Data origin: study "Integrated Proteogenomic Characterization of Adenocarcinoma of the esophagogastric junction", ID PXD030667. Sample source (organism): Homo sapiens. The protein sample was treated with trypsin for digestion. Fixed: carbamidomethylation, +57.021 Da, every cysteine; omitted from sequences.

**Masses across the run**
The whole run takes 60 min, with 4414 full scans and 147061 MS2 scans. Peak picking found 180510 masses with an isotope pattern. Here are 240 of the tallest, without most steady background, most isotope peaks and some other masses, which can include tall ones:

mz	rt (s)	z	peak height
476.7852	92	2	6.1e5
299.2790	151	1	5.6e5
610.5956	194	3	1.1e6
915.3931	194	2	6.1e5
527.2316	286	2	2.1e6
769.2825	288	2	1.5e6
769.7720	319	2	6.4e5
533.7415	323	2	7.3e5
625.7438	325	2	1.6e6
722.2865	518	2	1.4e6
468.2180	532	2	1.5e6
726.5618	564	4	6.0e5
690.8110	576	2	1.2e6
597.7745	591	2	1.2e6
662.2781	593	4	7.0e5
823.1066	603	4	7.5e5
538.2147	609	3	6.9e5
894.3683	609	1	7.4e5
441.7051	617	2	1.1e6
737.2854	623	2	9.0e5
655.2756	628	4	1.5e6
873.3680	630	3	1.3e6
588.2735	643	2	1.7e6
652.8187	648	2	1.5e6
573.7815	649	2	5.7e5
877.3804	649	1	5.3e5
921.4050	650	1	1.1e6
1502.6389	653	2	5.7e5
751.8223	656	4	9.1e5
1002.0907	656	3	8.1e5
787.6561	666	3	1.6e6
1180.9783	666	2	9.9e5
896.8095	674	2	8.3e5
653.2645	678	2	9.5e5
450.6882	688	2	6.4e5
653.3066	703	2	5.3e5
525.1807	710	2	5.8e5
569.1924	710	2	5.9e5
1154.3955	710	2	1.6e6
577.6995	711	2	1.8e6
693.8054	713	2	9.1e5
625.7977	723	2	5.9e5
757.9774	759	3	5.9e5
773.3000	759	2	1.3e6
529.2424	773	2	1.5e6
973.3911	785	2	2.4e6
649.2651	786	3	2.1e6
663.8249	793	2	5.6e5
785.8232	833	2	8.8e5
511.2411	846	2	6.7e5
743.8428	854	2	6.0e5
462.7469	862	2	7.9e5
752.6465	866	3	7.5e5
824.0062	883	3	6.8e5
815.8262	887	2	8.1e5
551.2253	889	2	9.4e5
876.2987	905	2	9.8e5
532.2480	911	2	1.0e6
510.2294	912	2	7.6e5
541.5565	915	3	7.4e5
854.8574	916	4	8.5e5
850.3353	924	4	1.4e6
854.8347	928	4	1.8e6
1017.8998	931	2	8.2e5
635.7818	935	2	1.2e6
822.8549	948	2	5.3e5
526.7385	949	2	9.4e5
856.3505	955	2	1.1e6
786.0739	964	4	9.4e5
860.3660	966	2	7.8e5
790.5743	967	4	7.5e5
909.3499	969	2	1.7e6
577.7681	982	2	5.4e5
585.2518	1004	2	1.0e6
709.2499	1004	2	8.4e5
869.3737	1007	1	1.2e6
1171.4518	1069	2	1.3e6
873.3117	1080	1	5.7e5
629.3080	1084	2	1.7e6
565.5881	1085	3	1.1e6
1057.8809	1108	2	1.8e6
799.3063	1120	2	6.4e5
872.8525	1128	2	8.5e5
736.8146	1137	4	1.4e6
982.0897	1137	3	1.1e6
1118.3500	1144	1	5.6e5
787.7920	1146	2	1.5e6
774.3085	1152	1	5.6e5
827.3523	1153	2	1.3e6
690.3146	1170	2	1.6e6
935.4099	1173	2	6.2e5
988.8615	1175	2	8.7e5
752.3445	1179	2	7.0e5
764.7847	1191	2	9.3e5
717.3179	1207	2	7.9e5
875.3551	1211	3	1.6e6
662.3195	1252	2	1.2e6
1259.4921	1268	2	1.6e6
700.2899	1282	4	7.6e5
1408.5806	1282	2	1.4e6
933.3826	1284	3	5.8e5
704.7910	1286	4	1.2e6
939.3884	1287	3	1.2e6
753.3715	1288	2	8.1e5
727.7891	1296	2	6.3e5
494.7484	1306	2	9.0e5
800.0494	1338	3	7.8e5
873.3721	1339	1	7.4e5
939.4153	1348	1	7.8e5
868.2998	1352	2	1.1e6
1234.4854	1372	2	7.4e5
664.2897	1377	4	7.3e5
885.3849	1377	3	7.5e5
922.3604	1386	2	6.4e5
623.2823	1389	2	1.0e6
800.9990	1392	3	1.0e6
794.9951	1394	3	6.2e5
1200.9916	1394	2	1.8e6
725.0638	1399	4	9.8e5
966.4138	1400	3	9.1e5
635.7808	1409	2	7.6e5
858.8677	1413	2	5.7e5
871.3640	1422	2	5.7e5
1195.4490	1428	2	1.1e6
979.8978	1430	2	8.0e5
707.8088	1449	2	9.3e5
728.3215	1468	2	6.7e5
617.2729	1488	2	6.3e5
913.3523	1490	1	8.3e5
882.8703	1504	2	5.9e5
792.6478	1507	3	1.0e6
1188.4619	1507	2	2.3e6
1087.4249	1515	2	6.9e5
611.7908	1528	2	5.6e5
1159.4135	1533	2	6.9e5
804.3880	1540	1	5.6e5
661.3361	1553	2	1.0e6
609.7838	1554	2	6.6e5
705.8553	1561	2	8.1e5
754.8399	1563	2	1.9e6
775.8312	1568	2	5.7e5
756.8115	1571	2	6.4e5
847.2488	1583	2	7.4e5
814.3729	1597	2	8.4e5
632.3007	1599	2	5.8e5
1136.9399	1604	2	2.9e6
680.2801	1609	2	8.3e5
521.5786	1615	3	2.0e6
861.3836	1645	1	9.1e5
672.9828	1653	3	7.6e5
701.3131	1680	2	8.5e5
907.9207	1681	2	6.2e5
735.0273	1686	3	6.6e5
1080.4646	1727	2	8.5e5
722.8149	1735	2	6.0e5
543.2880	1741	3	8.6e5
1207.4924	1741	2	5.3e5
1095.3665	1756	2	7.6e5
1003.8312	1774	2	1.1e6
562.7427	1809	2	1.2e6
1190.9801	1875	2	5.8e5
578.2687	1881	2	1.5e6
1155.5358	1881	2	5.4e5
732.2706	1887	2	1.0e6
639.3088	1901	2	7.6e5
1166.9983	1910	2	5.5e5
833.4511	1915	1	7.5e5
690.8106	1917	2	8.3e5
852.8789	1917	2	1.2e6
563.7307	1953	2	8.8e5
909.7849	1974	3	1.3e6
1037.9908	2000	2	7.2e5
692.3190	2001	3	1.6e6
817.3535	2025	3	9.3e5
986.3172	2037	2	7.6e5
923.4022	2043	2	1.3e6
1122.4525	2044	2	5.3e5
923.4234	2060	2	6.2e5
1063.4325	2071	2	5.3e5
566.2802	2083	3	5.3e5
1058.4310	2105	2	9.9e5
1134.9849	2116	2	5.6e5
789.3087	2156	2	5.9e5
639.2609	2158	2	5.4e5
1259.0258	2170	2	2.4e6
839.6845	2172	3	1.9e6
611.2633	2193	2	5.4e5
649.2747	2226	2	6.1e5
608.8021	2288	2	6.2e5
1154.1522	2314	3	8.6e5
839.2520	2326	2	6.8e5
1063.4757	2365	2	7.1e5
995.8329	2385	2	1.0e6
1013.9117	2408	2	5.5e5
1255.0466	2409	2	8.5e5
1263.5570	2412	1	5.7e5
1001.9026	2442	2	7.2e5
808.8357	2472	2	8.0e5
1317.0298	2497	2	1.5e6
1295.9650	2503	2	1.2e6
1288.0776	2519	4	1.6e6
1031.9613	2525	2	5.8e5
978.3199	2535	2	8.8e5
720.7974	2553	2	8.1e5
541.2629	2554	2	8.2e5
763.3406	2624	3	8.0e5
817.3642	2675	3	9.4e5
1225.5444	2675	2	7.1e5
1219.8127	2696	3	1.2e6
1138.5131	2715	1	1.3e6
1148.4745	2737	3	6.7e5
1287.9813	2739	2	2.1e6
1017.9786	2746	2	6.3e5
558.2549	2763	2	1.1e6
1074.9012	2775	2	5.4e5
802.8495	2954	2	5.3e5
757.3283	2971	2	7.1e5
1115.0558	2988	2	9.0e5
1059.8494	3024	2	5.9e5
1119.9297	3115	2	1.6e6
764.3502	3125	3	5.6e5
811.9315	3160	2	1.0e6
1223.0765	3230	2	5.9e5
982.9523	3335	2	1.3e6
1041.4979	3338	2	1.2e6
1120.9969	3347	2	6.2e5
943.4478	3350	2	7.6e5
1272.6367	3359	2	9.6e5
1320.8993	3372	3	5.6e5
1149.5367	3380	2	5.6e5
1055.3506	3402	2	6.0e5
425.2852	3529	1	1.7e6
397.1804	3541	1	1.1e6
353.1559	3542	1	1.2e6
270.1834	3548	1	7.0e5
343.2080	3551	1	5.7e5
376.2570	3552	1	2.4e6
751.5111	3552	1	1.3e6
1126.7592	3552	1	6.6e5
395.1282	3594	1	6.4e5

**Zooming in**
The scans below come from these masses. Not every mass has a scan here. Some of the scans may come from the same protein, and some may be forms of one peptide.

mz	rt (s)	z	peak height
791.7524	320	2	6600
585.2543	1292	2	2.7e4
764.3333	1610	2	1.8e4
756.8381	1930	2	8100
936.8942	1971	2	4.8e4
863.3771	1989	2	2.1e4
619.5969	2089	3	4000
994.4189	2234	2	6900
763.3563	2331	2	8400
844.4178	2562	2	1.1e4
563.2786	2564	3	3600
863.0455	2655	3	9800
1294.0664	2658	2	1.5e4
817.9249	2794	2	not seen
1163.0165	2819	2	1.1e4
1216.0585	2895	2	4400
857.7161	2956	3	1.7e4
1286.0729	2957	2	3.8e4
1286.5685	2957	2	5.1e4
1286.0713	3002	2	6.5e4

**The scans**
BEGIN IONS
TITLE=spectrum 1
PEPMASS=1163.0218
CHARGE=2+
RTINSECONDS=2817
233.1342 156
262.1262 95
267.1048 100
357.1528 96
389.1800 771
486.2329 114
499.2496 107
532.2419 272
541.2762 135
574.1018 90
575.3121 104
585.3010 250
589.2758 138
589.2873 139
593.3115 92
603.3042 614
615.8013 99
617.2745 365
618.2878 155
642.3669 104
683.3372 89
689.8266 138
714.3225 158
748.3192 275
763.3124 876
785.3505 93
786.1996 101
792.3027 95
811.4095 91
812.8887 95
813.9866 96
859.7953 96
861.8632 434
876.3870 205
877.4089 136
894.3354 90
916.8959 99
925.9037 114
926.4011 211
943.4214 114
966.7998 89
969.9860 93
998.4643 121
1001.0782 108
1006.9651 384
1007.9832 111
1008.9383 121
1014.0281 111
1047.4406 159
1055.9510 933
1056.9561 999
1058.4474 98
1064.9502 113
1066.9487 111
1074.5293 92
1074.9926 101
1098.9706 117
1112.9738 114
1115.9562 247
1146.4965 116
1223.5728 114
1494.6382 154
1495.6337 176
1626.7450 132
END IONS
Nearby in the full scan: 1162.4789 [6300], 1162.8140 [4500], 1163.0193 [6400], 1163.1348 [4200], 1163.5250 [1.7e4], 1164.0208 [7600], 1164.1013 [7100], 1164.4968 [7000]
Likeliest peptide: TIPYQPMPASS(ph)PVICAGGQDR
Estimated confidence: favoured, 70%
Other contenders: TIPYQPMPAS(ph)SPVICAGGQDR (outside chance, 15%)
The peaks do not settle the modification site.
Source protein: Poly(rC)-binding protein 1 (PCBP1, Q15365)
Explained peaks for the first candidate:
| m/z | ion |
|---|---|
| 389.1800 | internal PYQ |
| 486.2329 | internal PYQP |
| 532.2419 | y5 |
| 541.2762 | internal PVICA |
| 575.3121 | a5 |
| 585.3010 | b5-H2O |
| 603.3042 | b5 |
| 617.2745 | internal PYQPM |
| 683.3372 | b6-NH3 |
| 714.3225 | internal PYQPMP |
| 763.3124 | y7 |
| 812.8887 | y16-H3PO4^2 |
| 861.8632 | y16^2 |
| 876.3870 | y8 |
| 916.8959 | y17-H2O^2 |
| 925.9037 | y17^2 |
| 926.4011 | y17^2 M+1 |
| 1006.9651 | y19-H3PO4^2 |
| 1047.4406 | y19-NH3^2 |
| 1055.9510 | y19^2 |
| 1494.6382 | y14 |
| 1495.6337 | y14 M+1 |

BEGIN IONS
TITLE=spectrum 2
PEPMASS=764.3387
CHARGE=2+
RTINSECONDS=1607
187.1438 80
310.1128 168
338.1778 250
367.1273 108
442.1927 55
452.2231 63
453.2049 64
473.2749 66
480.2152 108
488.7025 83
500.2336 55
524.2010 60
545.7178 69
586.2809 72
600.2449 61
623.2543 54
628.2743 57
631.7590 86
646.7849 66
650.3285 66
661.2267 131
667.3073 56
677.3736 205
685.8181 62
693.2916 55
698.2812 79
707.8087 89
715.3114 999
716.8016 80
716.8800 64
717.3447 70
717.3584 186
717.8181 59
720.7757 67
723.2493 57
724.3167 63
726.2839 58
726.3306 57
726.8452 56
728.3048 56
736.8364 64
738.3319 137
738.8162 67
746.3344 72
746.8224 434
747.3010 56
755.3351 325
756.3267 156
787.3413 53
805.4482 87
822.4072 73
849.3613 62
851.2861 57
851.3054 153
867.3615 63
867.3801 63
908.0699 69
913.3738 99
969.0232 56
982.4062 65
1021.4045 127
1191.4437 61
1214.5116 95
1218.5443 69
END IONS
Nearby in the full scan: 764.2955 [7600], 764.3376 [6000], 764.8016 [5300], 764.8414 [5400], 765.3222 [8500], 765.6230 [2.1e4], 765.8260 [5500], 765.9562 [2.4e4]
Likeliest peptide: GHDGLY(ph)QGLSTATK
Estimated confidence: probable, 90%
Source protein: T-cell surface glycoprotein CD3 zeta chain (CD247, P20963)
Explained peaks:
| m/z | ion |
|---|---|
| 310.1128 | b3 |
| 452.2231 | a5 |
| 480.2152 | b5 |
| 545.7178 | b10-H2O^2 |
| 631.7590 | b12-H2O^2 |
| 667.3073 | y12^2 |
| 677.3736 | y7 |
| 723.2493 | b6 |
| 755.3351 | precursor-H2O^2 |
| 805.4482 | y8 |
| 851.3054 | b7 |
| 1021.4045 | b9 |

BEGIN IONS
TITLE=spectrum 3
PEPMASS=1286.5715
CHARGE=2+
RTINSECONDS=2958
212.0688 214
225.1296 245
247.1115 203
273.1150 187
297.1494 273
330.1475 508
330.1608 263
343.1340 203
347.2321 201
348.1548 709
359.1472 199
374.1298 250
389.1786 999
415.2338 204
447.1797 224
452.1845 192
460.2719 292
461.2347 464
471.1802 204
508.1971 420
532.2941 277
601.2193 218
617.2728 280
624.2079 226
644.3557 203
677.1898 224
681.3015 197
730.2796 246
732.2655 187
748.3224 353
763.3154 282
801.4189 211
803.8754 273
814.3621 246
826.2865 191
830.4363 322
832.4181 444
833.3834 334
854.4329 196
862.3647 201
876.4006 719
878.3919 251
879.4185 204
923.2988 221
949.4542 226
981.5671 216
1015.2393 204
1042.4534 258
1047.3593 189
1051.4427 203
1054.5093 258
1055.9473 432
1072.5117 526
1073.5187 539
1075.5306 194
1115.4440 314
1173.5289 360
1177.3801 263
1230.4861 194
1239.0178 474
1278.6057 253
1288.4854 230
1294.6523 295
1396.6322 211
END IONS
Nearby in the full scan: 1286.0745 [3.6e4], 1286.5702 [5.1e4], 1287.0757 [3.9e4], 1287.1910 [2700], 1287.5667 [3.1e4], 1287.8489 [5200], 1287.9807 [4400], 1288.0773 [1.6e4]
Likeliest peptide: VM(ox)TIPYQPMPASS(ph)PVICAGGQDR with an M+1 precursor
Estimated confidence: uncertain, 55%
Other contenders: VM(ox)TIPYQPMPAS(ph)SPVICAGGQDR with an M+1 precursor (outside chance, 10%)
The peaks do not settle the modification site.
Source protein: Poly(rC)-binding protein 1 (PCBP1, Q15365), if the peptide is right
Explained peaks for the first candidate:
| m/z | ion |
|---|---|
| 247.1115 | b2 |
| 273.1150 | y2-NH3 |
| 330.1475 | b3-H2O |
| 348.1548 | b3 |
| 389.1786 | internal PYQ |
| 461.2347 | b4 |
| 617.2728 | internal PYQPM |
| 763.3154 | y7 |
| 876.4006 | y8 |
| 1054.5093 | y10-H2O |
| 1055.9473 | y19^2 |
| 1072.5117 | y10 |
| 1073.5187 | y10 M+1 |
| 1396.6322 | y14-H3PO4 |

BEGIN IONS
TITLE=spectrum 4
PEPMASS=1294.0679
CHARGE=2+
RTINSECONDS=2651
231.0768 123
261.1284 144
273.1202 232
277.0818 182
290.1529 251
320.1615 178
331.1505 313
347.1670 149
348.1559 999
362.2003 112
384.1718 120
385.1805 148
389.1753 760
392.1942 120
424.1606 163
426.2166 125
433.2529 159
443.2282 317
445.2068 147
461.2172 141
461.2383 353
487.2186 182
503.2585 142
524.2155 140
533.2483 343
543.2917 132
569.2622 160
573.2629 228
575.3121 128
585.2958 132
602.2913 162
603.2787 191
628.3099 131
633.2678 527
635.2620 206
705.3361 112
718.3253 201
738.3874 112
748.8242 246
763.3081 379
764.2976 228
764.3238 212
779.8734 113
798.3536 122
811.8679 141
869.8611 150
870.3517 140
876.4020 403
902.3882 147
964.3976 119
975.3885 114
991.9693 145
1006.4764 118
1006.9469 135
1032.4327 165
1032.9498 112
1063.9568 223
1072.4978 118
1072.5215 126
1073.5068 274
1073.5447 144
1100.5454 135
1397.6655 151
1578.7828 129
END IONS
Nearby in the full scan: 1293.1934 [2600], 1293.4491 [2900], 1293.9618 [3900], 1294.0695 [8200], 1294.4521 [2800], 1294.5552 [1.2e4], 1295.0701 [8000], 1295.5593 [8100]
Likeliest peptide: VM(ox)TIPYQPM(ox)PASS(ph)PVICAGGQDR
Estimated confidence: favoured, 75%
Other contenders: VM(ox)TIPYQPM(ox)PAS(ph)SPVICAGGQDR (outside chance, 10%)
The peaks do not settle the modification site.
Source protein: Poly(rC)-binding protein 1 (PCBP1, Q15365)
Explained peaks for the first candidate:
| m/z | ion |
|---|---|
| 273.1202 | y2-NH3 |
| 320.1615 | a3 |
| 348.1559 | b3 |
| 443.2282 | b4-H2O |
| 461.2383 | b4 |
| 603.2787 | y6 |
| 633.2678 | internal PYQPM(ox) |
| 763.3081 | y7 |
| 869.8611 | y16^2 |
| 1063.9568 | y19^2 |
| 1072.5215 | y10 |

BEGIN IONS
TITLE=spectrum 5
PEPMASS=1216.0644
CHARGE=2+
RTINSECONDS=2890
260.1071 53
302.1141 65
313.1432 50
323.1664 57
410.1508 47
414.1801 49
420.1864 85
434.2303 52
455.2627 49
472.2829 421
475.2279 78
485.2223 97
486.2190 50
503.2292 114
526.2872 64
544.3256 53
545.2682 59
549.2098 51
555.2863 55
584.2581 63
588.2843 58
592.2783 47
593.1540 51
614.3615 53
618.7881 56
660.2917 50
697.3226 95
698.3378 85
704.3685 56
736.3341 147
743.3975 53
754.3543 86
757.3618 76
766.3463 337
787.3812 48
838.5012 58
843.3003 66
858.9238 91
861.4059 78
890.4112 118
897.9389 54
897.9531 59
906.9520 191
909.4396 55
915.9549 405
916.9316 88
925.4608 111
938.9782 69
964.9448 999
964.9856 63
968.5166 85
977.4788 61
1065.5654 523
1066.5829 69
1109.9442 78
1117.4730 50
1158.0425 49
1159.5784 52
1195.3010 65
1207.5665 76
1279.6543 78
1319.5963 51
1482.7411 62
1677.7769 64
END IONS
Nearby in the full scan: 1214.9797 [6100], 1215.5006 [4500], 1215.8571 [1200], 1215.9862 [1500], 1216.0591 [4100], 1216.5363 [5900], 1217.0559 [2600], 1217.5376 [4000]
Likeliest peptide: VCVGSPPGPGFGSS(ph)PPGAEAAPSLR
Estimated confidence: favoured, 75%
Other contenders: VCVGSPPGPGFGS(ph)SPPGAEAAPSLR (outside chance, 15%)
The peaks do not settle the modification site.
Source protein: Serine/threonine-protein kinase ULK2 (ULK2, Q8IYT8)
Explained peaks for the first candidate:
| m/z | ion |
|---|---|
| 260.1071 | b2 |
| 455.2627 | y4-NH3 |
| 472.2829 | y4 |
| 485.2223 | b5-H2O |
| 503.2292 | b5 |
| 614.3615 | y6 |
| 660.2917 | y13^2 |
| 697.3226 | b7 |
| 736.3341 | b8-H2O |
| 743.3975 | y7 |
| 754.3543 | b8 |
| 890.4112 | b10-H2O |
| 915.9549 | y20-H3PO4^2 |
| 964.9448 | y20^2 |
| 968.5166 | y10 |
| 1065.5654 | y11 |
| 1207.5665 | precursor-NH3^2 |
| 1319.5963 | y13 |
| 1482.7411 | y16-H3PO4 |
| 1677.7769 | y17 |

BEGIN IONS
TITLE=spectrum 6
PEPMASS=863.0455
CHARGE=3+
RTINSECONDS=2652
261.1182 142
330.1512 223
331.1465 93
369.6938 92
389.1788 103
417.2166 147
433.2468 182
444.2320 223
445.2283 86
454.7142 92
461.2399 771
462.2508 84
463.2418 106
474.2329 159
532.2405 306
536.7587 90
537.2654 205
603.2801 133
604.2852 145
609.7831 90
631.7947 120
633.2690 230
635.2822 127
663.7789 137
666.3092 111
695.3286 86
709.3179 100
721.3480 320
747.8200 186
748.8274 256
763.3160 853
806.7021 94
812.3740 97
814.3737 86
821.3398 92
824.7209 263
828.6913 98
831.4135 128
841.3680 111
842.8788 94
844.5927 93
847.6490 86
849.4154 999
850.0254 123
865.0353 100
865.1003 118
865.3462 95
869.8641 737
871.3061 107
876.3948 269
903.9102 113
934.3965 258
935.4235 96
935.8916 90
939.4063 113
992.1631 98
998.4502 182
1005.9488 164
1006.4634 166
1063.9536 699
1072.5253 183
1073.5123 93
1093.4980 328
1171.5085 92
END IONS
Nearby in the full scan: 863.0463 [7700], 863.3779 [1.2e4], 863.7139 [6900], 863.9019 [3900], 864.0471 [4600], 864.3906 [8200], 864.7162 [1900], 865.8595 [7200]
Likeliest peptide: VM(ox)TIPYQPM(ox)PASS(ph)PVICAGGQDR
Estimated confidence: probable, 85%
Other contenders: VM(ox)TIPYQPM(ox)PAS(ph)SPVICAGGQDR (outside chance, 15%)
The peaks do not settle the modification site.
Source protein: Poly(rC)-binding protein 1 (PCBP1, Q15365)
Explained peaks for the first candidate:
| m/z | ion |
|---|---|
| 330.1512 | b3-H2O |
| 389.1788 | internal PYQ |
| 433.2468 | a4 |
| 461.2399 | b4 |
| 532.2405 | y5 |
| 536.7587 | y10^2 |
| 603.2801 | y6 |
| 633.2690 | internal PYQPM(ox) |
| 663.7789 | y12^2 |
| 721.3480 | b6 |
| 747.8200 | y14^2 |
| 763.3160 | y7 |
| 821.3398 | y15^2 |
| 831.4135 | b7-H2O |
| 849.4154 | b7 |
| 869.8641 | y16^2 |
| 876.3948 | y8 |
| 1063.9536 | y19^2 |
| 1072.5253 | y10 |
| 1093.4980 | b9 |

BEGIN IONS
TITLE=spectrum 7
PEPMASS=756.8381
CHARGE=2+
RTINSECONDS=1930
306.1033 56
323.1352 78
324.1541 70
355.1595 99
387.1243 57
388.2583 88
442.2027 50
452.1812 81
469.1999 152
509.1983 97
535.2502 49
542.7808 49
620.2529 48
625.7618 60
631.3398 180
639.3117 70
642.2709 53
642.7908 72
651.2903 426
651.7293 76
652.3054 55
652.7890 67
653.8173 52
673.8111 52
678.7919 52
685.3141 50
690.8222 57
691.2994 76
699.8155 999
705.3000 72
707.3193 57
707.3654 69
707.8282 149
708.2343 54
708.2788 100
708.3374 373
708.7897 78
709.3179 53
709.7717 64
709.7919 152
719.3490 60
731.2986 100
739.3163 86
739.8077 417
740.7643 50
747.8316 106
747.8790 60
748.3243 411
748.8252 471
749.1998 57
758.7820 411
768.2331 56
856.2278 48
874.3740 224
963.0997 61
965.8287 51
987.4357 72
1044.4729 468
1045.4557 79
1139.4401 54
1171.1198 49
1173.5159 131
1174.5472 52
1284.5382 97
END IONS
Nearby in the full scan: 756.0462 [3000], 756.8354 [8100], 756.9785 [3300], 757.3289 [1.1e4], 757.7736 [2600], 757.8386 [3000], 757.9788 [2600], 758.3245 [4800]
Likeliest peptide: NPQEGLY(ph)NELQK
Estimated confidence: secure, 99%
Source protein: T-cell surface glycoprotein CD3 zeta chain (CD247, P20963)
Explained peaks:
| m/z | ion |
|---|---|
| 323.1352 | b3-NH3 |
| 355.1595 | internal PQE |
| 388.2583 | y3 |
| 452.1812 | b4-NH3 |
| 469.1999 | b4 |
| 509.1983 | b5-NH3 |
| 631.3398 | y5 |
| 639.3117 | b6 |
| 642.7908 | y10-NH3^2 |
| 651.2903 | y10^2 |
| 690.8222 | y11-H2O^2 |
| 691.2994 | y11-NH3^2 |
| 699.8155 | y11^2 |
| 747.8316 | precursor-H2O^2 |
| 748.3243 | precursor-NH3^2 |
| 748.8252 | precursor-NH3^2 M+1 |
| 874.3740 | y6 |
| 987.4357 | y7 |
| 1044.4729 | y8 |
| 1173.5159 | y9 |
| 1284.5382 | y10-NH3 |

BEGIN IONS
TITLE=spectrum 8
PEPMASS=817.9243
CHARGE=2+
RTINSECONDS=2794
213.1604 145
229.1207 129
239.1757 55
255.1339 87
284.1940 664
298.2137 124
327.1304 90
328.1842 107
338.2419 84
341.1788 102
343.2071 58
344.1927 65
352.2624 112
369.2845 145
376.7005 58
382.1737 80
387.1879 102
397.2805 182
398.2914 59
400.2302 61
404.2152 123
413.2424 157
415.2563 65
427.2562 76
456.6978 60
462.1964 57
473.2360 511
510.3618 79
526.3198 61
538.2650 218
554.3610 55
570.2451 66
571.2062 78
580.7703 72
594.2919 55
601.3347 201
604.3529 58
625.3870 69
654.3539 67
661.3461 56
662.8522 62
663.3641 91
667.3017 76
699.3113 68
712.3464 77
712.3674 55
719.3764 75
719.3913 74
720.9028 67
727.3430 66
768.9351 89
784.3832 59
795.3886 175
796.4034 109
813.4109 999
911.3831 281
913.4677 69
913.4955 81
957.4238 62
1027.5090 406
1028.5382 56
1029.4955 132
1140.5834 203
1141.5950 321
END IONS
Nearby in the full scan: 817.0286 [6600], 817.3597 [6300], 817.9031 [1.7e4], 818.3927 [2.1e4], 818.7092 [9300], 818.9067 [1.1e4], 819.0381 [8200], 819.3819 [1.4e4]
Likeliest peptide: VLALLDVPDKS(ph)QEK
Estimated confidence: secure, 99%
Source protein: Golgi-resident adenosine 3',5'-bisphosphate 3'-phosphatase (BPNT2, Q9NX62)
Explained peaks:
| m/z | ion |
|---|---|
| 213.1604 | b2 |
| 284.1940 | b3 |
| 298.2137 | internal LAL |
| 328.1842 | internal LDV |
| 341.1788 | internal PDK |
| 369.2845 | a4 |
| 387.1879 | y3-NH3 |
| 397.2805 | b4 |
| 404.2152 | y3 |
| 473.2360 | y4-H3PO4 |
| 510.3618 | b5 |
| 571.2062 | y4 |
| 601.3347 | y5-H3PO4 |
| 625.3870 | b6 |
| 662.8522 | y12-H3PO4^2 |
| 699.3113 | y5 |
| 719.3913 | y13-H3PO4^2 |
| 768.9351 | precursor-H3PO4^2 |
| 813.4109 | y7-H3PO4 |
| 911.3831 | y7 |
| 1027.5090 | y9-H3PO4 |
| 1140.5834 | y10-H3PO4 |

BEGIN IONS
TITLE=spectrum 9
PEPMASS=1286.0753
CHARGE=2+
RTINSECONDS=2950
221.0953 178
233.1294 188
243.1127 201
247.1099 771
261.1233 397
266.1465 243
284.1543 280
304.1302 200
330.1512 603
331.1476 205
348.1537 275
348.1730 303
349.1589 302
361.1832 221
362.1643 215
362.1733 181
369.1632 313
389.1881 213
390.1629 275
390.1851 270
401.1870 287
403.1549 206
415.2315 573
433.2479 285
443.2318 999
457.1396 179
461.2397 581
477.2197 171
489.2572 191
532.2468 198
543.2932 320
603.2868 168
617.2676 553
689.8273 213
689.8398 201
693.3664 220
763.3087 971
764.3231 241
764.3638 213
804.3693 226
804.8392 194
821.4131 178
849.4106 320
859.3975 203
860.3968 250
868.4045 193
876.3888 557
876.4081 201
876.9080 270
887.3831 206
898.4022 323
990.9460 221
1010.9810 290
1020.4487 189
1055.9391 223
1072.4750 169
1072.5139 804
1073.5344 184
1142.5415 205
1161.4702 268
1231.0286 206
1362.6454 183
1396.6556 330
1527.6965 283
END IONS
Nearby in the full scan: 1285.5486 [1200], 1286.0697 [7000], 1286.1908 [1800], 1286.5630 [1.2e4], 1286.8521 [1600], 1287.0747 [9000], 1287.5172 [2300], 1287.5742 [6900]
Relative to scan 6, the neutral mass is about 15.98 Da lighter. Recurring here: scan 6's b4, b7, y5, y6, y7, y8 and y10.
Likeliest peptide: VM(ox)TIPYQPMPASS(ph)PVICAGGQDR
Estimated confidence: probable, 85%
Other contenders: VM(ox)TIPYQPMPAS(ph)SPVICAGGQDR (outside chance, 10%)
The peaks do not settle the modification site.
Source protein: Poly(rC)-binding protein 1 (PCBP1, Q15365)
Explained peaks for the first candidate:
| m/z | ion |
|---|---|
| 247.1099 | b2 |
| 330.1512 | b3-H2O |
| 348.1537 | b3 |
| 362.1733 | internal M(ox)TI |
| 433.2479 | a4 |
| 443.2318 | b4-H2O |
| 461.2397 | b4 |
| 532.2468 | y5 |
| 603.2868 | y6 |
| 617.2676 | internal PYQPM |
| 763.3087 | y7 |
| 764.3638 | y15-H3PO4^2 |
| 804.8392 | y15-NH3^2 |
| 821.4131 | a7 |
| 849.4106 | b7 |
| 876.4081 | y8 |
| 876.9080 | y17-H3PO4^2 |
| 1055.9391 | y19^2 |
| 1072.5139 | y10 |
| 1396.6556 | y14-H3PO4 |
| 1527.6965 | y15-H3PO4 |

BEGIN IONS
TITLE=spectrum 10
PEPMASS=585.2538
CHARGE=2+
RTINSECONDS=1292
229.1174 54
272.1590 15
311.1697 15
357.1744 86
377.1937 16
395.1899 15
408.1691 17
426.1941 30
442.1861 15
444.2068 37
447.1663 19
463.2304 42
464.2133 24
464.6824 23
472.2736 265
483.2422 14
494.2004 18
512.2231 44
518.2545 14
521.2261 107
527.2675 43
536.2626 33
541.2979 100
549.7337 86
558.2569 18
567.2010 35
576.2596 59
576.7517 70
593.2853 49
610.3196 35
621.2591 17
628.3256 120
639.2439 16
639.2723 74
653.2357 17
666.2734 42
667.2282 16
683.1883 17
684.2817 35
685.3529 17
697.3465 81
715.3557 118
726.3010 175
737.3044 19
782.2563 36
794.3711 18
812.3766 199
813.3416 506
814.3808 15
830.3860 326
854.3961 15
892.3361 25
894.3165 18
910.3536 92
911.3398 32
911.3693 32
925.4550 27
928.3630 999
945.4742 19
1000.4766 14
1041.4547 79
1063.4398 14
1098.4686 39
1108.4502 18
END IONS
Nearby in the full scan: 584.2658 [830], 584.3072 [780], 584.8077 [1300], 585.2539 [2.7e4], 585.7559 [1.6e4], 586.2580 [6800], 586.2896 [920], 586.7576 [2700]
Likeliest peptide: AGIDSSS(ph)PEVK
Estimated confidence: secure, 99%
Source protein: Poly(rC)-binding protein 1 (PCBP1, Q15365)
Explained peaks:
| m/z | ion |
|---|---|
| 229.1174 | internal ID |
| 357.1744 | b4 |
| 426.1941 | b5-H2O |
| 444.2068 | b5 |
| 464.6824 | y8^2 |
| 472.2736 | y4 |
| 512.2231 | y9-H2O^2 |
| 521.2261 | y9^2 |
| 536.2626 | precursor-H3PO4^2 |
| 541.2979 | y5-H3PO4 |
| 549.7337 | y10^2 |
| 621.2591 | y5-H2O |
| 628.3256 | y6-H3PO4 |
| 639.2723 | y5 |
| 715.3557 | y7-H3PO4 |
| 726.3010 | y6 |
| 813.3416 | y7 |
| 830.3860 | y8-H3PO4 |
| 910.3536 | y8-H2O |
| 911.3398 | y8-NH3 |
| 928.3630 | y8 |
| 1000.4766 | y10-H3PO4 |
| 1041.4547 | y9 |
| 1098.4686 | y10 |

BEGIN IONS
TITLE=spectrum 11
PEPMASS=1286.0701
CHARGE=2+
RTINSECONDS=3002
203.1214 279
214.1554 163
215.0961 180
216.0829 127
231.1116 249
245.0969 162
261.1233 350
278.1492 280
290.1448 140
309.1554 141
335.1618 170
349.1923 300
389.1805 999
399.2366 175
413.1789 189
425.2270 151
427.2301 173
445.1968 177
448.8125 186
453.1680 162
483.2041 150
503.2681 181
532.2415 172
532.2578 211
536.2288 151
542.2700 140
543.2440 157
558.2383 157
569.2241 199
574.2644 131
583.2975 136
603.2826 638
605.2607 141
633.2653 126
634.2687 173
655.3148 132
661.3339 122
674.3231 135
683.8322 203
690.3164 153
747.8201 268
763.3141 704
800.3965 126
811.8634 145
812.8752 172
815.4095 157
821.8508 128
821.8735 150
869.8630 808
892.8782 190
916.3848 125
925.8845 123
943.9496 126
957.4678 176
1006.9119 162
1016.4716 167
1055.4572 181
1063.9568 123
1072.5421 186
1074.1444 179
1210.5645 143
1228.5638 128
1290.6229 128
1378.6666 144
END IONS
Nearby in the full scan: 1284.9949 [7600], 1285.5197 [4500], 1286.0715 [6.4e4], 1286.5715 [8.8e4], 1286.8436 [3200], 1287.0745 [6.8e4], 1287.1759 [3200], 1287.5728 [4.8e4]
Same precursor as scan 9. A modification may sit on another residue here, which would move the fragments between the two sites. Recurring here: that scan's y5, y6 and y7.
Likeliest peptide: VMTIPYQPM(ox)PASS(ph)PVICAGGQDR
Estimated confidence: favoured, 75%
Other contenders: VMTIPYQPM(ox)PAS(ph)SPVICAGGQDR (outside chance, 15%)
The peaks do not settle the modification site.
Source protein: Poly(rC)-binding protein 1 (PCBP1, Q15365)
Explained peaks for the first candidate:
| m/z | ion |
|---|---|
| 203.1214 | a2 |
| 231.1116 | b2 |
| 290.1448 | y2 |
| 389.1805 | internal PYQ |
| 427.2301 | b4-H2O |
| 532.2415 | y5 |
| 603.2826 | y6 |
| 633.2653 | internal PYQPM(ox) |
| 747.8201 | y14^2 |
| 763.3141 | y7 |
| 815.4095 | b7-H2O |
| 869.8630 | y16^2 |
| 1006.9119 | y18-NH3^2 |
| 1063.9568 | y19^2 |
| 1228.5638 | b11-NH3 |

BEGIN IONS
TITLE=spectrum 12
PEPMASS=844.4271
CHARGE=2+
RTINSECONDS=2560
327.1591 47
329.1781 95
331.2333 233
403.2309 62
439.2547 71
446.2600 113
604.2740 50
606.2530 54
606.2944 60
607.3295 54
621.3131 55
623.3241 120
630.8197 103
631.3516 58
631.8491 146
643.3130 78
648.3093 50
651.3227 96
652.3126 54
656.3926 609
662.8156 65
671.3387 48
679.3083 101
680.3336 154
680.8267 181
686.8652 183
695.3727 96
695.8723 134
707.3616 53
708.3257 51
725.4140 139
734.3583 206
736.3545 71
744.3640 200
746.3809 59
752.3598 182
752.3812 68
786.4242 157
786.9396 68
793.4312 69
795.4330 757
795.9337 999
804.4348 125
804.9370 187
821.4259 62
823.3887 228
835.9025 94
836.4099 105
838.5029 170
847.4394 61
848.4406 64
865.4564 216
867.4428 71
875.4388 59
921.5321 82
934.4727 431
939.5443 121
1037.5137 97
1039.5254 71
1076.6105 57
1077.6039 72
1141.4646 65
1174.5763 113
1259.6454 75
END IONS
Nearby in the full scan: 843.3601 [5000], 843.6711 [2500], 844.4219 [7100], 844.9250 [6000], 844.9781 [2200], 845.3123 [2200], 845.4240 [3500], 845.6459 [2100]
Likeliest peptide: SIQGQHTIS(ph)PLDLAK
Estimated confidence: secure, 99%
Source protein: Poly(rC)-binding protein 1 (PCBP1, Q15365)
Explained peaks:
| m/z | ion |
|---|---|
| 329.1781 | b3 |
| 331.2333 | y3 |
| 439.2547 | internal PLDL |
| 446.2600 | y4 |
| 623.3241 | a6 |
| 631.3516 | y12-H3PO4^2 |
| 643.3130 | y11-NH3^2 |
| 651.3227 | b6 |
| 656.3926 | y6 |
| 671.3387 | y12-H2O^2 |
| 679.3083 | b12^2 |
| 680.3336 | y12^2 |
| 686.8652 | b13-H3PO4^2 |
| 695.3727 | y13-H3PO4^2 |
| 695.8723 | y13-H3PO4^2 M+1 |
| 725.4140 | y7-H3PO4 |
| 734.3583 | b7-H2O |
| 744.3640 | y13^2 |
| 752.3598 | b7 |
| 795.4330 | precursor-H3PO4^2 |
| 795.9337 | precursor-H3PO4^2 M+1 |
| 823.3887 | y7 |
| 835.9025 | precursor-NH3^2 |
| 836.4099 | precursor-NH3^2 M+1 |
| 838.5029 | y8-H3PO4 |
| 847.4394 | b8-H2O |
| 848.4406 | b8-NH3 |
| 865.4564 | b8 |
| 934.4727 | b9-H3PO4 |
| 939.5443 | y9-H3PO4 |
| 1037.5137 | y9 |
| 1076.6105 | y10-H3PO4 |
| 1174.5763 | y10 |
| 1259.6454 | b12-H3PO4 |

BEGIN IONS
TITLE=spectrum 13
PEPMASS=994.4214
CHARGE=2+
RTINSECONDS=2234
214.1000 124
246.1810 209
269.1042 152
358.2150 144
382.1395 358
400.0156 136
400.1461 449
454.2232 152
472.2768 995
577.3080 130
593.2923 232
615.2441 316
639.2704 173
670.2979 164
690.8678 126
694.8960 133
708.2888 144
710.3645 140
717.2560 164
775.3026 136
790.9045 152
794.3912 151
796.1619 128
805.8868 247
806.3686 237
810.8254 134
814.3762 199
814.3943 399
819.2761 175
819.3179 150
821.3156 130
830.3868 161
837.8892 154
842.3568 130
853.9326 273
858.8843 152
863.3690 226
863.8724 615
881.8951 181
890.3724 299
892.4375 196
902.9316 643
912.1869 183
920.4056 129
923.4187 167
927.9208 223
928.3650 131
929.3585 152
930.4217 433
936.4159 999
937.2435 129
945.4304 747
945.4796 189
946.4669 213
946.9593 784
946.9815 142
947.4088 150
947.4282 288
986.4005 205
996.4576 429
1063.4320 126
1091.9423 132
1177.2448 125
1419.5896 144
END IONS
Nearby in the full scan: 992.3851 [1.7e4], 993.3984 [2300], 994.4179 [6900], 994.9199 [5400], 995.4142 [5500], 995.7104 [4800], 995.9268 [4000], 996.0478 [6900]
Compared with scan 10, this peptide measures about 818.34 Da heavier. Recurring here: scan 10's y4, y5 and y8.
Likeliest peptide: MMHGGTGFAGIDSSS(ph)PEVK
Estimated confidence: favoured, 80%
Other contenders: MMHGGTGFAGIDSS(ph)SPEVK (outside chance, 10%); MMHGGTGFAGIDS(ph)SSPEVK (outside chance, 10%)
The peaks do not settle the modification site.
Source protein: Poly(rC)-binding protein 1 (PCBP1, Q15365)
Explained peaks for the first candidate:
| m/z | ion |
|---|---|
| 246.1810 | y2 |
| 382.1395 | b3-H2O |
| 400.1461 | b3 |
| 472.2768 | y4 |
| 615.2441 | b6 |
| 639.2704 | y5 |
| 708.2888 | y6-H2O |
| 814.3943 | y17-H3PO4^2 |
| 819.3179 | b8 |
| 830.3868 | y8-H3PO4 |
| 863.3690 | y17^2 |
| 890.3724 | b9 |
| 928.3650 | y8 |
| 929.3585 | b10-H2O |
| 945.4304 | precursor-H3PO4^2 |

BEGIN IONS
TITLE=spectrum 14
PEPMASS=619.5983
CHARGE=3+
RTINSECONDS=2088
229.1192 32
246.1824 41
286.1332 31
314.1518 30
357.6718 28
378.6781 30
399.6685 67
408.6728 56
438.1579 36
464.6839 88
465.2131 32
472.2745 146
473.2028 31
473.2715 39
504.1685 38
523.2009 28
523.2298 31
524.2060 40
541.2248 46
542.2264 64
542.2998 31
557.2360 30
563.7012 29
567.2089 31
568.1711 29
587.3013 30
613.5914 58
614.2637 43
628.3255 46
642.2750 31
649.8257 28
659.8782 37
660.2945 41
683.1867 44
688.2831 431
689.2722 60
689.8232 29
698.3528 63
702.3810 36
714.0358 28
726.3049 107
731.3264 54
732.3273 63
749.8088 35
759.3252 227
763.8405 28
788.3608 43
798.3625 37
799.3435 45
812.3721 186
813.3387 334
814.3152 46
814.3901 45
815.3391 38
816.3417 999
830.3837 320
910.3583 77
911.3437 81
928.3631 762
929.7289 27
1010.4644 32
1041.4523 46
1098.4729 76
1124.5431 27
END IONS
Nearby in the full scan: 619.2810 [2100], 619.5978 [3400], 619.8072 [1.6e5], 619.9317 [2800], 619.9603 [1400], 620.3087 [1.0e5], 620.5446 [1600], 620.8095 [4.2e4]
Against scan 10, this peptide measures about 687.28 Da heavier. The peaks in common include that scan's y4, y6, y7, y8, y8^2, y9 and y10.
Likeliest peptide: MHGGTGFAGIDSSS(ph)PEVK
Estimated confidence: favoured, 80%
Other contenders: MHGGTGFAGIDSS(ph)SPEVK (outside chance, 15%)
The peaks do not settle the modification site.
Source protein: Poly(rC)-binding protein 1 (PCBP1, Q15365)
Explained peaks for the first candidate:
| m/z | ion |
|---|---|
| 229.1192 | internal ID |
| 246.1824 | y2 |
| 399.6685 | b9-H2O^2 |
| 408.6728 | b9^2 |
| 464.6839 | y8^2 |
| 465.2131 | b10^2 |
| 472.2745 | y4 |
| 523.2009 | b6-H2O |
| 541.2248 | b6 |
| 557.2360 | b12-H2O^2 |
| 613.5914 | precursor-H2O^3 |
| 628.3255 | y6-H3PO4 |
| 660.2945 | a7 |
| 688.2831 | b7 |
| 726.3049 | y6 |
| 731.3264 | a8 |
| 759.3252 | b8 |
| 813.3387 | y7 |
| 814.3901 | y17-H3PO4^2 |
| 816.3417 | b9 |
| 830.3837 | y8-H3PO4 |
| 910.3583 | y8-H2O |
| 911.3437 | y8-NH3 |
| 928.3631 | y8 |
| 1041.4523 | y9 |
| 1098.4729 | y10 |

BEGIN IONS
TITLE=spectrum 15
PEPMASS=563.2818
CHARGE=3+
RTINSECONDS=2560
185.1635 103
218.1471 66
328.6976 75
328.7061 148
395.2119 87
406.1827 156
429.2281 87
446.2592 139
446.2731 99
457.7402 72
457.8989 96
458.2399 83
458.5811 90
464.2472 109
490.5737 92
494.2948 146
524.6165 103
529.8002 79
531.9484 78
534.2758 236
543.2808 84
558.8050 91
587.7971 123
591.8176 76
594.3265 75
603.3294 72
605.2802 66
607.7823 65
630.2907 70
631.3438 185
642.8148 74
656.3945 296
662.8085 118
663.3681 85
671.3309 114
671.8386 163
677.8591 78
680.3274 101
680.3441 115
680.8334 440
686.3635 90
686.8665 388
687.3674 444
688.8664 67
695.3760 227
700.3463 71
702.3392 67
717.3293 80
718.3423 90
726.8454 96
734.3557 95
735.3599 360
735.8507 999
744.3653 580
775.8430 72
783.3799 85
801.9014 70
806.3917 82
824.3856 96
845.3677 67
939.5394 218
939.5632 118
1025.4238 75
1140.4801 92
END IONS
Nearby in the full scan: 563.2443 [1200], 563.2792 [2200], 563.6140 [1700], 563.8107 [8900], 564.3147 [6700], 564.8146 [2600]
The same neutral mass as scan 12, at another charge and at about the same time. Shared peaks include that scan's y4, y6, y12^2 and y13^2.
Likeliest peptide: SIQGQHTIS(ph)PLDLAK
Estimated confidence: probable, 95%
Source protein: Poly(rC)-binding protein 1 (PCBP1, Q15365)
Explained peaks:
| m/z | ion |
|---|---|
| 218.1471 | y2 |
| 328.7061 | y6^2 |
| 429.2281 | y4-NH3 |
| 446.2592 | y4 |
| 534.2758 | y14^3 |
| 587.7971 | y10^2 |
| 631.3438 | y12-H3PO4^2 |
| 642.8148 | y11-H2O^2 |
| 656.3945 | y6 |
| 671.3309 | y12-H2O^2 |
| 671.8386 | y12-H2O^2 M+1 |
| 680.3441 | y12^2 |
| 686.8665 | b13-H3PO4^2 |
| 687.3674 | b13-H3PO4^2 M+1 |
| 695.3760 | y13-H3PO4^2 |
| 726.8454 | b13-H2O^2 |
| 734.3557 | b7-H2O |
| 735.3599 | y13-H2O^2 |
| 735.8507 | b13^2 |
| 744.3653 | y13^2 |
| 939.5394 | y9-H3PO4 |

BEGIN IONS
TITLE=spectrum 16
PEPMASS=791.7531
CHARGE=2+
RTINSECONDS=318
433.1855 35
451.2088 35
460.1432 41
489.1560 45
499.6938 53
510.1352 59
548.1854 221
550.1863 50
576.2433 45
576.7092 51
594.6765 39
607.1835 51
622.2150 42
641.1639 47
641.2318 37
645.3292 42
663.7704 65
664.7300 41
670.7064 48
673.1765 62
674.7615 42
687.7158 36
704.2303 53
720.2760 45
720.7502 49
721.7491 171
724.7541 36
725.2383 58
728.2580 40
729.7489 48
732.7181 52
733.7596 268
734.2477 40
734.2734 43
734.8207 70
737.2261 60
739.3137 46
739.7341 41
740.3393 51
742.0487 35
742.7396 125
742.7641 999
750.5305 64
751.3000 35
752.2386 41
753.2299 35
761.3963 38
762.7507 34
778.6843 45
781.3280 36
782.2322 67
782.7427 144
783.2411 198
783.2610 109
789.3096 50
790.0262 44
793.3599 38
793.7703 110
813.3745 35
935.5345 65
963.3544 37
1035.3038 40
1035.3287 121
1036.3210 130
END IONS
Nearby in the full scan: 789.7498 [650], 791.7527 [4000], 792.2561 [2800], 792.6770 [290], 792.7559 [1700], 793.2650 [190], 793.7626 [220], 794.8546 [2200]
Likeliest peptide: not identified

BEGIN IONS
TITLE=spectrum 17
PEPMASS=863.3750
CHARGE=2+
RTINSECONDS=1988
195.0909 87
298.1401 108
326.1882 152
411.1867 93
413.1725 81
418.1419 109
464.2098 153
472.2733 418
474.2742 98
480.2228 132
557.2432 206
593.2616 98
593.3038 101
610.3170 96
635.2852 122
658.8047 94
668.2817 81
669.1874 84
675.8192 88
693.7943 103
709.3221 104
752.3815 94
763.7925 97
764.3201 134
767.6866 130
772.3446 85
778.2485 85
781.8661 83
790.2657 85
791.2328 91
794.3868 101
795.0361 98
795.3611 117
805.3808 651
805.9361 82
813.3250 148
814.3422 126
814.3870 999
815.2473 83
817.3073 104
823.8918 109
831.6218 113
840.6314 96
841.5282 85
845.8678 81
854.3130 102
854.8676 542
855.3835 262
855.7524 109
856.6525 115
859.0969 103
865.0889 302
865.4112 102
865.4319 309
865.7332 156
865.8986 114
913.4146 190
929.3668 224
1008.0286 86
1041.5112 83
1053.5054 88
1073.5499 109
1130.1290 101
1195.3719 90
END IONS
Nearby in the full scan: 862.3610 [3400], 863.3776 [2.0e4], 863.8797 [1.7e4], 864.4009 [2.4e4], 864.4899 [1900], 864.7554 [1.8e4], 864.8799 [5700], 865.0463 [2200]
Likeliest peptide: none found

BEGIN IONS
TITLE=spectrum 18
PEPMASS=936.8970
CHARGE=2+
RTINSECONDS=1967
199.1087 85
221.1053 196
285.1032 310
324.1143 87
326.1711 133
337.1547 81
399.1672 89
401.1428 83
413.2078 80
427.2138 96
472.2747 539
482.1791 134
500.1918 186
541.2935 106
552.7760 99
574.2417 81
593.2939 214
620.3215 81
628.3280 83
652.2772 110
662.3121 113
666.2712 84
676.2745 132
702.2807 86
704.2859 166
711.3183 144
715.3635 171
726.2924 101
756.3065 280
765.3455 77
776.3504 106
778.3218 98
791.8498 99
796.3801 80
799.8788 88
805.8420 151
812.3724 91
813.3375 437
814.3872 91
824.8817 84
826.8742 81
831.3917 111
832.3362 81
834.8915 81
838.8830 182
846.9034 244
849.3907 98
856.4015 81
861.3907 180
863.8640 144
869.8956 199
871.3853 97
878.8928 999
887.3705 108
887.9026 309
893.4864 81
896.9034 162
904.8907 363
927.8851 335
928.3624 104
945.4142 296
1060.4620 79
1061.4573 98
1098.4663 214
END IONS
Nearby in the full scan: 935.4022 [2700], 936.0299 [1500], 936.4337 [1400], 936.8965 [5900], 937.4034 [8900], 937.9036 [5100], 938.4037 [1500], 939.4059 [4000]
Against scan 10, this peptide measures about 703.29 Da heavier. Recurring here: scan 10's y4, y7, y8 and y10. Moved by the same mass: scan 10's b4 to 1060.4620 (b11 here).
Likeliest peptide: M(ox)HGGTGFAGIDSSS(ph)PEVK
Estimated confidence: probable, 95%
Source protein: Poly(rC)-binding protein 1 (PCBP1, Q15365)
Explained peaks:
| m/z | ion |
|---|---|
| 285.1032 | b2 |
| 324.1143 | b3-H2O |
| 326.1711 | internal PEV |
| 472.2747 | y4 |
| 482.1791 | b5-H2O |
| 500.1918 | b5 |
| 541.2935 | y5-H3PO4 |
| 574.2417 | b12^2 |
| 628.3280 | y6-H3PO4 |
| 652.2772 | b14-H3PO4^2 |
| 704.2859 | b7 |
| 711.3183 | b8-CH4SO |
| 715.3635 | y7-H3PO4 |
| 813.3375 | y7 |
| 814.3872 | y17-H3PO4^2 |
| 832.3362 | b9 |
| 887.9026 | precursor-H3PO4^2 |
| 904.8907 | precursor-CH4SO^2 |
| 927.8851 | precursor-H2O^2 |
| 928.3624 | y8 |
| 945.4142 | b10 |
| 1060.4620 | b11 |
| 1061.4573 | b11 M+1 |
| 1098.4663 | y10 |

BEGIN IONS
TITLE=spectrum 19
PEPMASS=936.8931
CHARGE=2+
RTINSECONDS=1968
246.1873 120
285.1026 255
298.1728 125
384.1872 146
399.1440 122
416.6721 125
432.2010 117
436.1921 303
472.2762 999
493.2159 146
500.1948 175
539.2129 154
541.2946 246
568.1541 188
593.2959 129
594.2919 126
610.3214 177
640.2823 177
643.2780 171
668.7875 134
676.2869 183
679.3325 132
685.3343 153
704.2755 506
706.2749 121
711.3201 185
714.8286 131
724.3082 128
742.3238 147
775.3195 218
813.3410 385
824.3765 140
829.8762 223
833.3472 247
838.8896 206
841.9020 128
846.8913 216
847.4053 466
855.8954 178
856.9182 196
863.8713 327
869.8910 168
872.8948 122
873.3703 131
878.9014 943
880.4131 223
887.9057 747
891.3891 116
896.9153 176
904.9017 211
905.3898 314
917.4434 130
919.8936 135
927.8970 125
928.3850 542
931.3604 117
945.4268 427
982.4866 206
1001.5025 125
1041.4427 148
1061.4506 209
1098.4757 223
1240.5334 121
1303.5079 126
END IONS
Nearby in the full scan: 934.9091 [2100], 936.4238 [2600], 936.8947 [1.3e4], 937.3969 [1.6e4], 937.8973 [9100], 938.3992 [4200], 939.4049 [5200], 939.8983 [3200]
Same precursor as scan 18 and at about the same time. Recurring here: that scan's b2, b5, b7, b10, y4, y7 and y10.
Likeliest peptide: M(ox)HGGTGFAGIDSSS(ph)PEVK
Estimated confidence: probable, 90%
Other contenders: M(ox)HGGTGFAGIDS(ph)SSPEVK (outside chance, 5%)
The peaks do not settle the modification site.
Source protein: Poly(rC)-binding protein 1 (PCBP1, Q15365)
Explained peaks for the first candidate:
| m/z | ion |
|---|---|
| 285.1026 | b2 |
| 399.1440 | b4 |
| 416.6721 | b9^2 |
| 436.1921 | b5-CH4SO |
| 472.2762 | y4 |
| 493.2159 | b6-CH4SO |
| 500.1948 | b5 |
| 539.2129 | b6-H2O |
| 541.2946 | y5-H3PO4 |
| 640.2823 | b7-CH4SO |
| 676.2869 | a7 |
| 704.2755 | b7 |
| 711.3201 | b8-CH4SO |
| 775.3195 | b8 |
| 813.3410 | y7 |
| 887.9057 | precursor-H3PO4^2 |
| 904.9017 | precursor-CH4SO^2 |
| 927.8970 | precursor-H2O^2 |
| 928.3850 | precursor-NH3^2 |
| 945.4268 | b10 |
| 1041.4427 | y9 |
| 1098.4757 | y10 |

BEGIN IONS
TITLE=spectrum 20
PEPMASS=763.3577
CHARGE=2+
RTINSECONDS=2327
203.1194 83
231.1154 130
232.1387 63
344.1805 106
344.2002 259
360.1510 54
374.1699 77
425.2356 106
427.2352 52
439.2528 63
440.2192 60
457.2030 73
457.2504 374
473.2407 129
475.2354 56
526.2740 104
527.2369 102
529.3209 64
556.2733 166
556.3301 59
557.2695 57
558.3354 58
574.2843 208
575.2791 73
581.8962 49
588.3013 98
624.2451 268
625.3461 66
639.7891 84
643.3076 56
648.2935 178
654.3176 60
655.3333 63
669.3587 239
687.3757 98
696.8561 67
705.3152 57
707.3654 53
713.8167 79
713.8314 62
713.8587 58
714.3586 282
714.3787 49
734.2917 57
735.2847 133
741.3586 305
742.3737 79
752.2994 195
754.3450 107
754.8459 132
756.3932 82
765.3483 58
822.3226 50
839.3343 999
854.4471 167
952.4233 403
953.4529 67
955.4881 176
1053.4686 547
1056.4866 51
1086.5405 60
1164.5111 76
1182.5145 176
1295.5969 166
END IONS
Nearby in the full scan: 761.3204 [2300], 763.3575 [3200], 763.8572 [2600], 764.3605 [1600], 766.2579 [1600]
Likeliest peptide: VMLETLSQS(ph)PQGR
Estimated confidence: secure, 99%
Source protein: Poly(rC)-binding protein 1 (PCBP1, Q15365)
Explained peaks:
| m/z | ion |
|---|---|
| 203.1194 | a2 |
| 231.1154 | b2 |
| 232.1387 | y2 |
| 344.1805 | internal LET |
| 344.2002 | b3 |
| 374.1699 | internal MLE |
| 440.2192 | y4-NH3 |
| 457.2504 | y4 |
| 473.2407 | b4 |
| 526.2740 | y5-H3PO4 |
| 527.2369 | y9^2 |
| 556.2733 | b5-H2O |
| 574.2843 | b5 |
| 624.2451 | y5 |
| 639.7891 | y11-NH3^2 |
| 648.2935 | y11^2 |
| 669.3587 | b6-H2O |
| 687.3757 | b6 |
| 705.3152 | y12-NH3^2 |
| 713.8167 | y12^2 |
| 714.3787 | precursor-H3PO4^2 |
| 734.2917 | y6-H2O |
| 735.2847 | y6-NH3 |
| 741.3586 | y7-H3PO4 |
| 752.2994 | y6 |
| 754.3450 | precursor-H2O^2 |
| 754.8459 | precursor-NH3^2 |
| 756.3932 | b7-H2O |
| 822.3226 | y7-NH3 |
| 839.3343 | y7 |
| 854.4471 | y8-H3PO4 |
| 952.4233 | y8 |
| 955.4881 | y9-H3PO4 |
| 1053.4686 | y9 |
| 1164.5111 | y10-H2O |
| 1182.5145 | y10 |
| 1295.5969 | y11 |

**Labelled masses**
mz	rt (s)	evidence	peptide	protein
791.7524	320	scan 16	unknown	-
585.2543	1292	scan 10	AGIDSSS(ph)PEVK	PCBP1
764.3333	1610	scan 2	GHDGLY(ph)QGLSTATK	CD247
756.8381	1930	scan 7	NPQEGLY(ph)NELQK	CD247
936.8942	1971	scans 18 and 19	M(ox)HGGTGFAGIDSSS(ph)PEVK	PCBP1
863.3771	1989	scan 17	unknown	-
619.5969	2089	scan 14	MHGGTGFAGIDSSS(ph)PEVK (site uncertain)	PCBP1
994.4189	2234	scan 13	MMHGGTGFAGIDSSS(ph)PEVK (site uncertain)	PCBP1
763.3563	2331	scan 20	VMLETLSQS(ph)PQGR	PCBP1
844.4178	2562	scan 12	SIQGQHTIS(ph)PLDLAK	PCBP1
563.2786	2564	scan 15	SIQGQHTIS(ph)PLDLAK	PCBP1
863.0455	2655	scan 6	VM(ox)TIPYQPM(ox)PASS(ph)PVICAGGQDR (site uncertain)	PCBP1
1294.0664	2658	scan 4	VM(ox)TIPYQPM(ox)PASS(ph)PVICAGGQDR (site uncertain)	PCBP1
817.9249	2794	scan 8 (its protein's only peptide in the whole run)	VLALLDVPDKS(ph)QEK	BPNT2 (rests on one peptide)
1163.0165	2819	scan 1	TIPYQPMPASS(ph)PVICAGGQDR (site uncertain)	PCBP1
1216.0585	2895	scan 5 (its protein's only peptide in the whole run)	VCVGSPPGPGFGSS(ph)PPGAEAAPSLR (site uncertain)	ULK2 (rests on one peptide)
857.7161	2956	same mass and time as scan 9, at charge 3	VM(ox)TIPYQPMPASS(ph)PVICAGGQDR (site uncertain)	PCBP1
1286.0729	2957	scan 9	VM(ox)TIPYQPMPASS(ph)PVICAGGQDR (site uncertain)	PCBP1
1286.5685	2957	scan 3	VM(ox)TIPYQPMPASS(ph)PVICAGGQDR with an M+1 precursor (uncertain)	PCBP1, if the peptide is right
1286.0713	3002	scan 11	VMTIPYQPM(ox)PASS(ph)PVICAGGQDR (site uncertain)	PCBP1

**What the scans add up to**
- Scans 1, 4, 6, 9, 10, 11, 12, 13, 14, 15, 18, 19 and 20: 7 peptides of Poly(rC)-binding protein 1 (PCBP1, Q15365). These scans cover residues 165-200, 223-237 and 250-268 of its 356 residues. Scan 3 may belong here too.
- Scans 2 and 7: 2 peptides of T-cell surface glycoprotein CD3 zeta chain (CD247, P20963). These scans cover residues 105-116 and 137-150 of its 164 residues.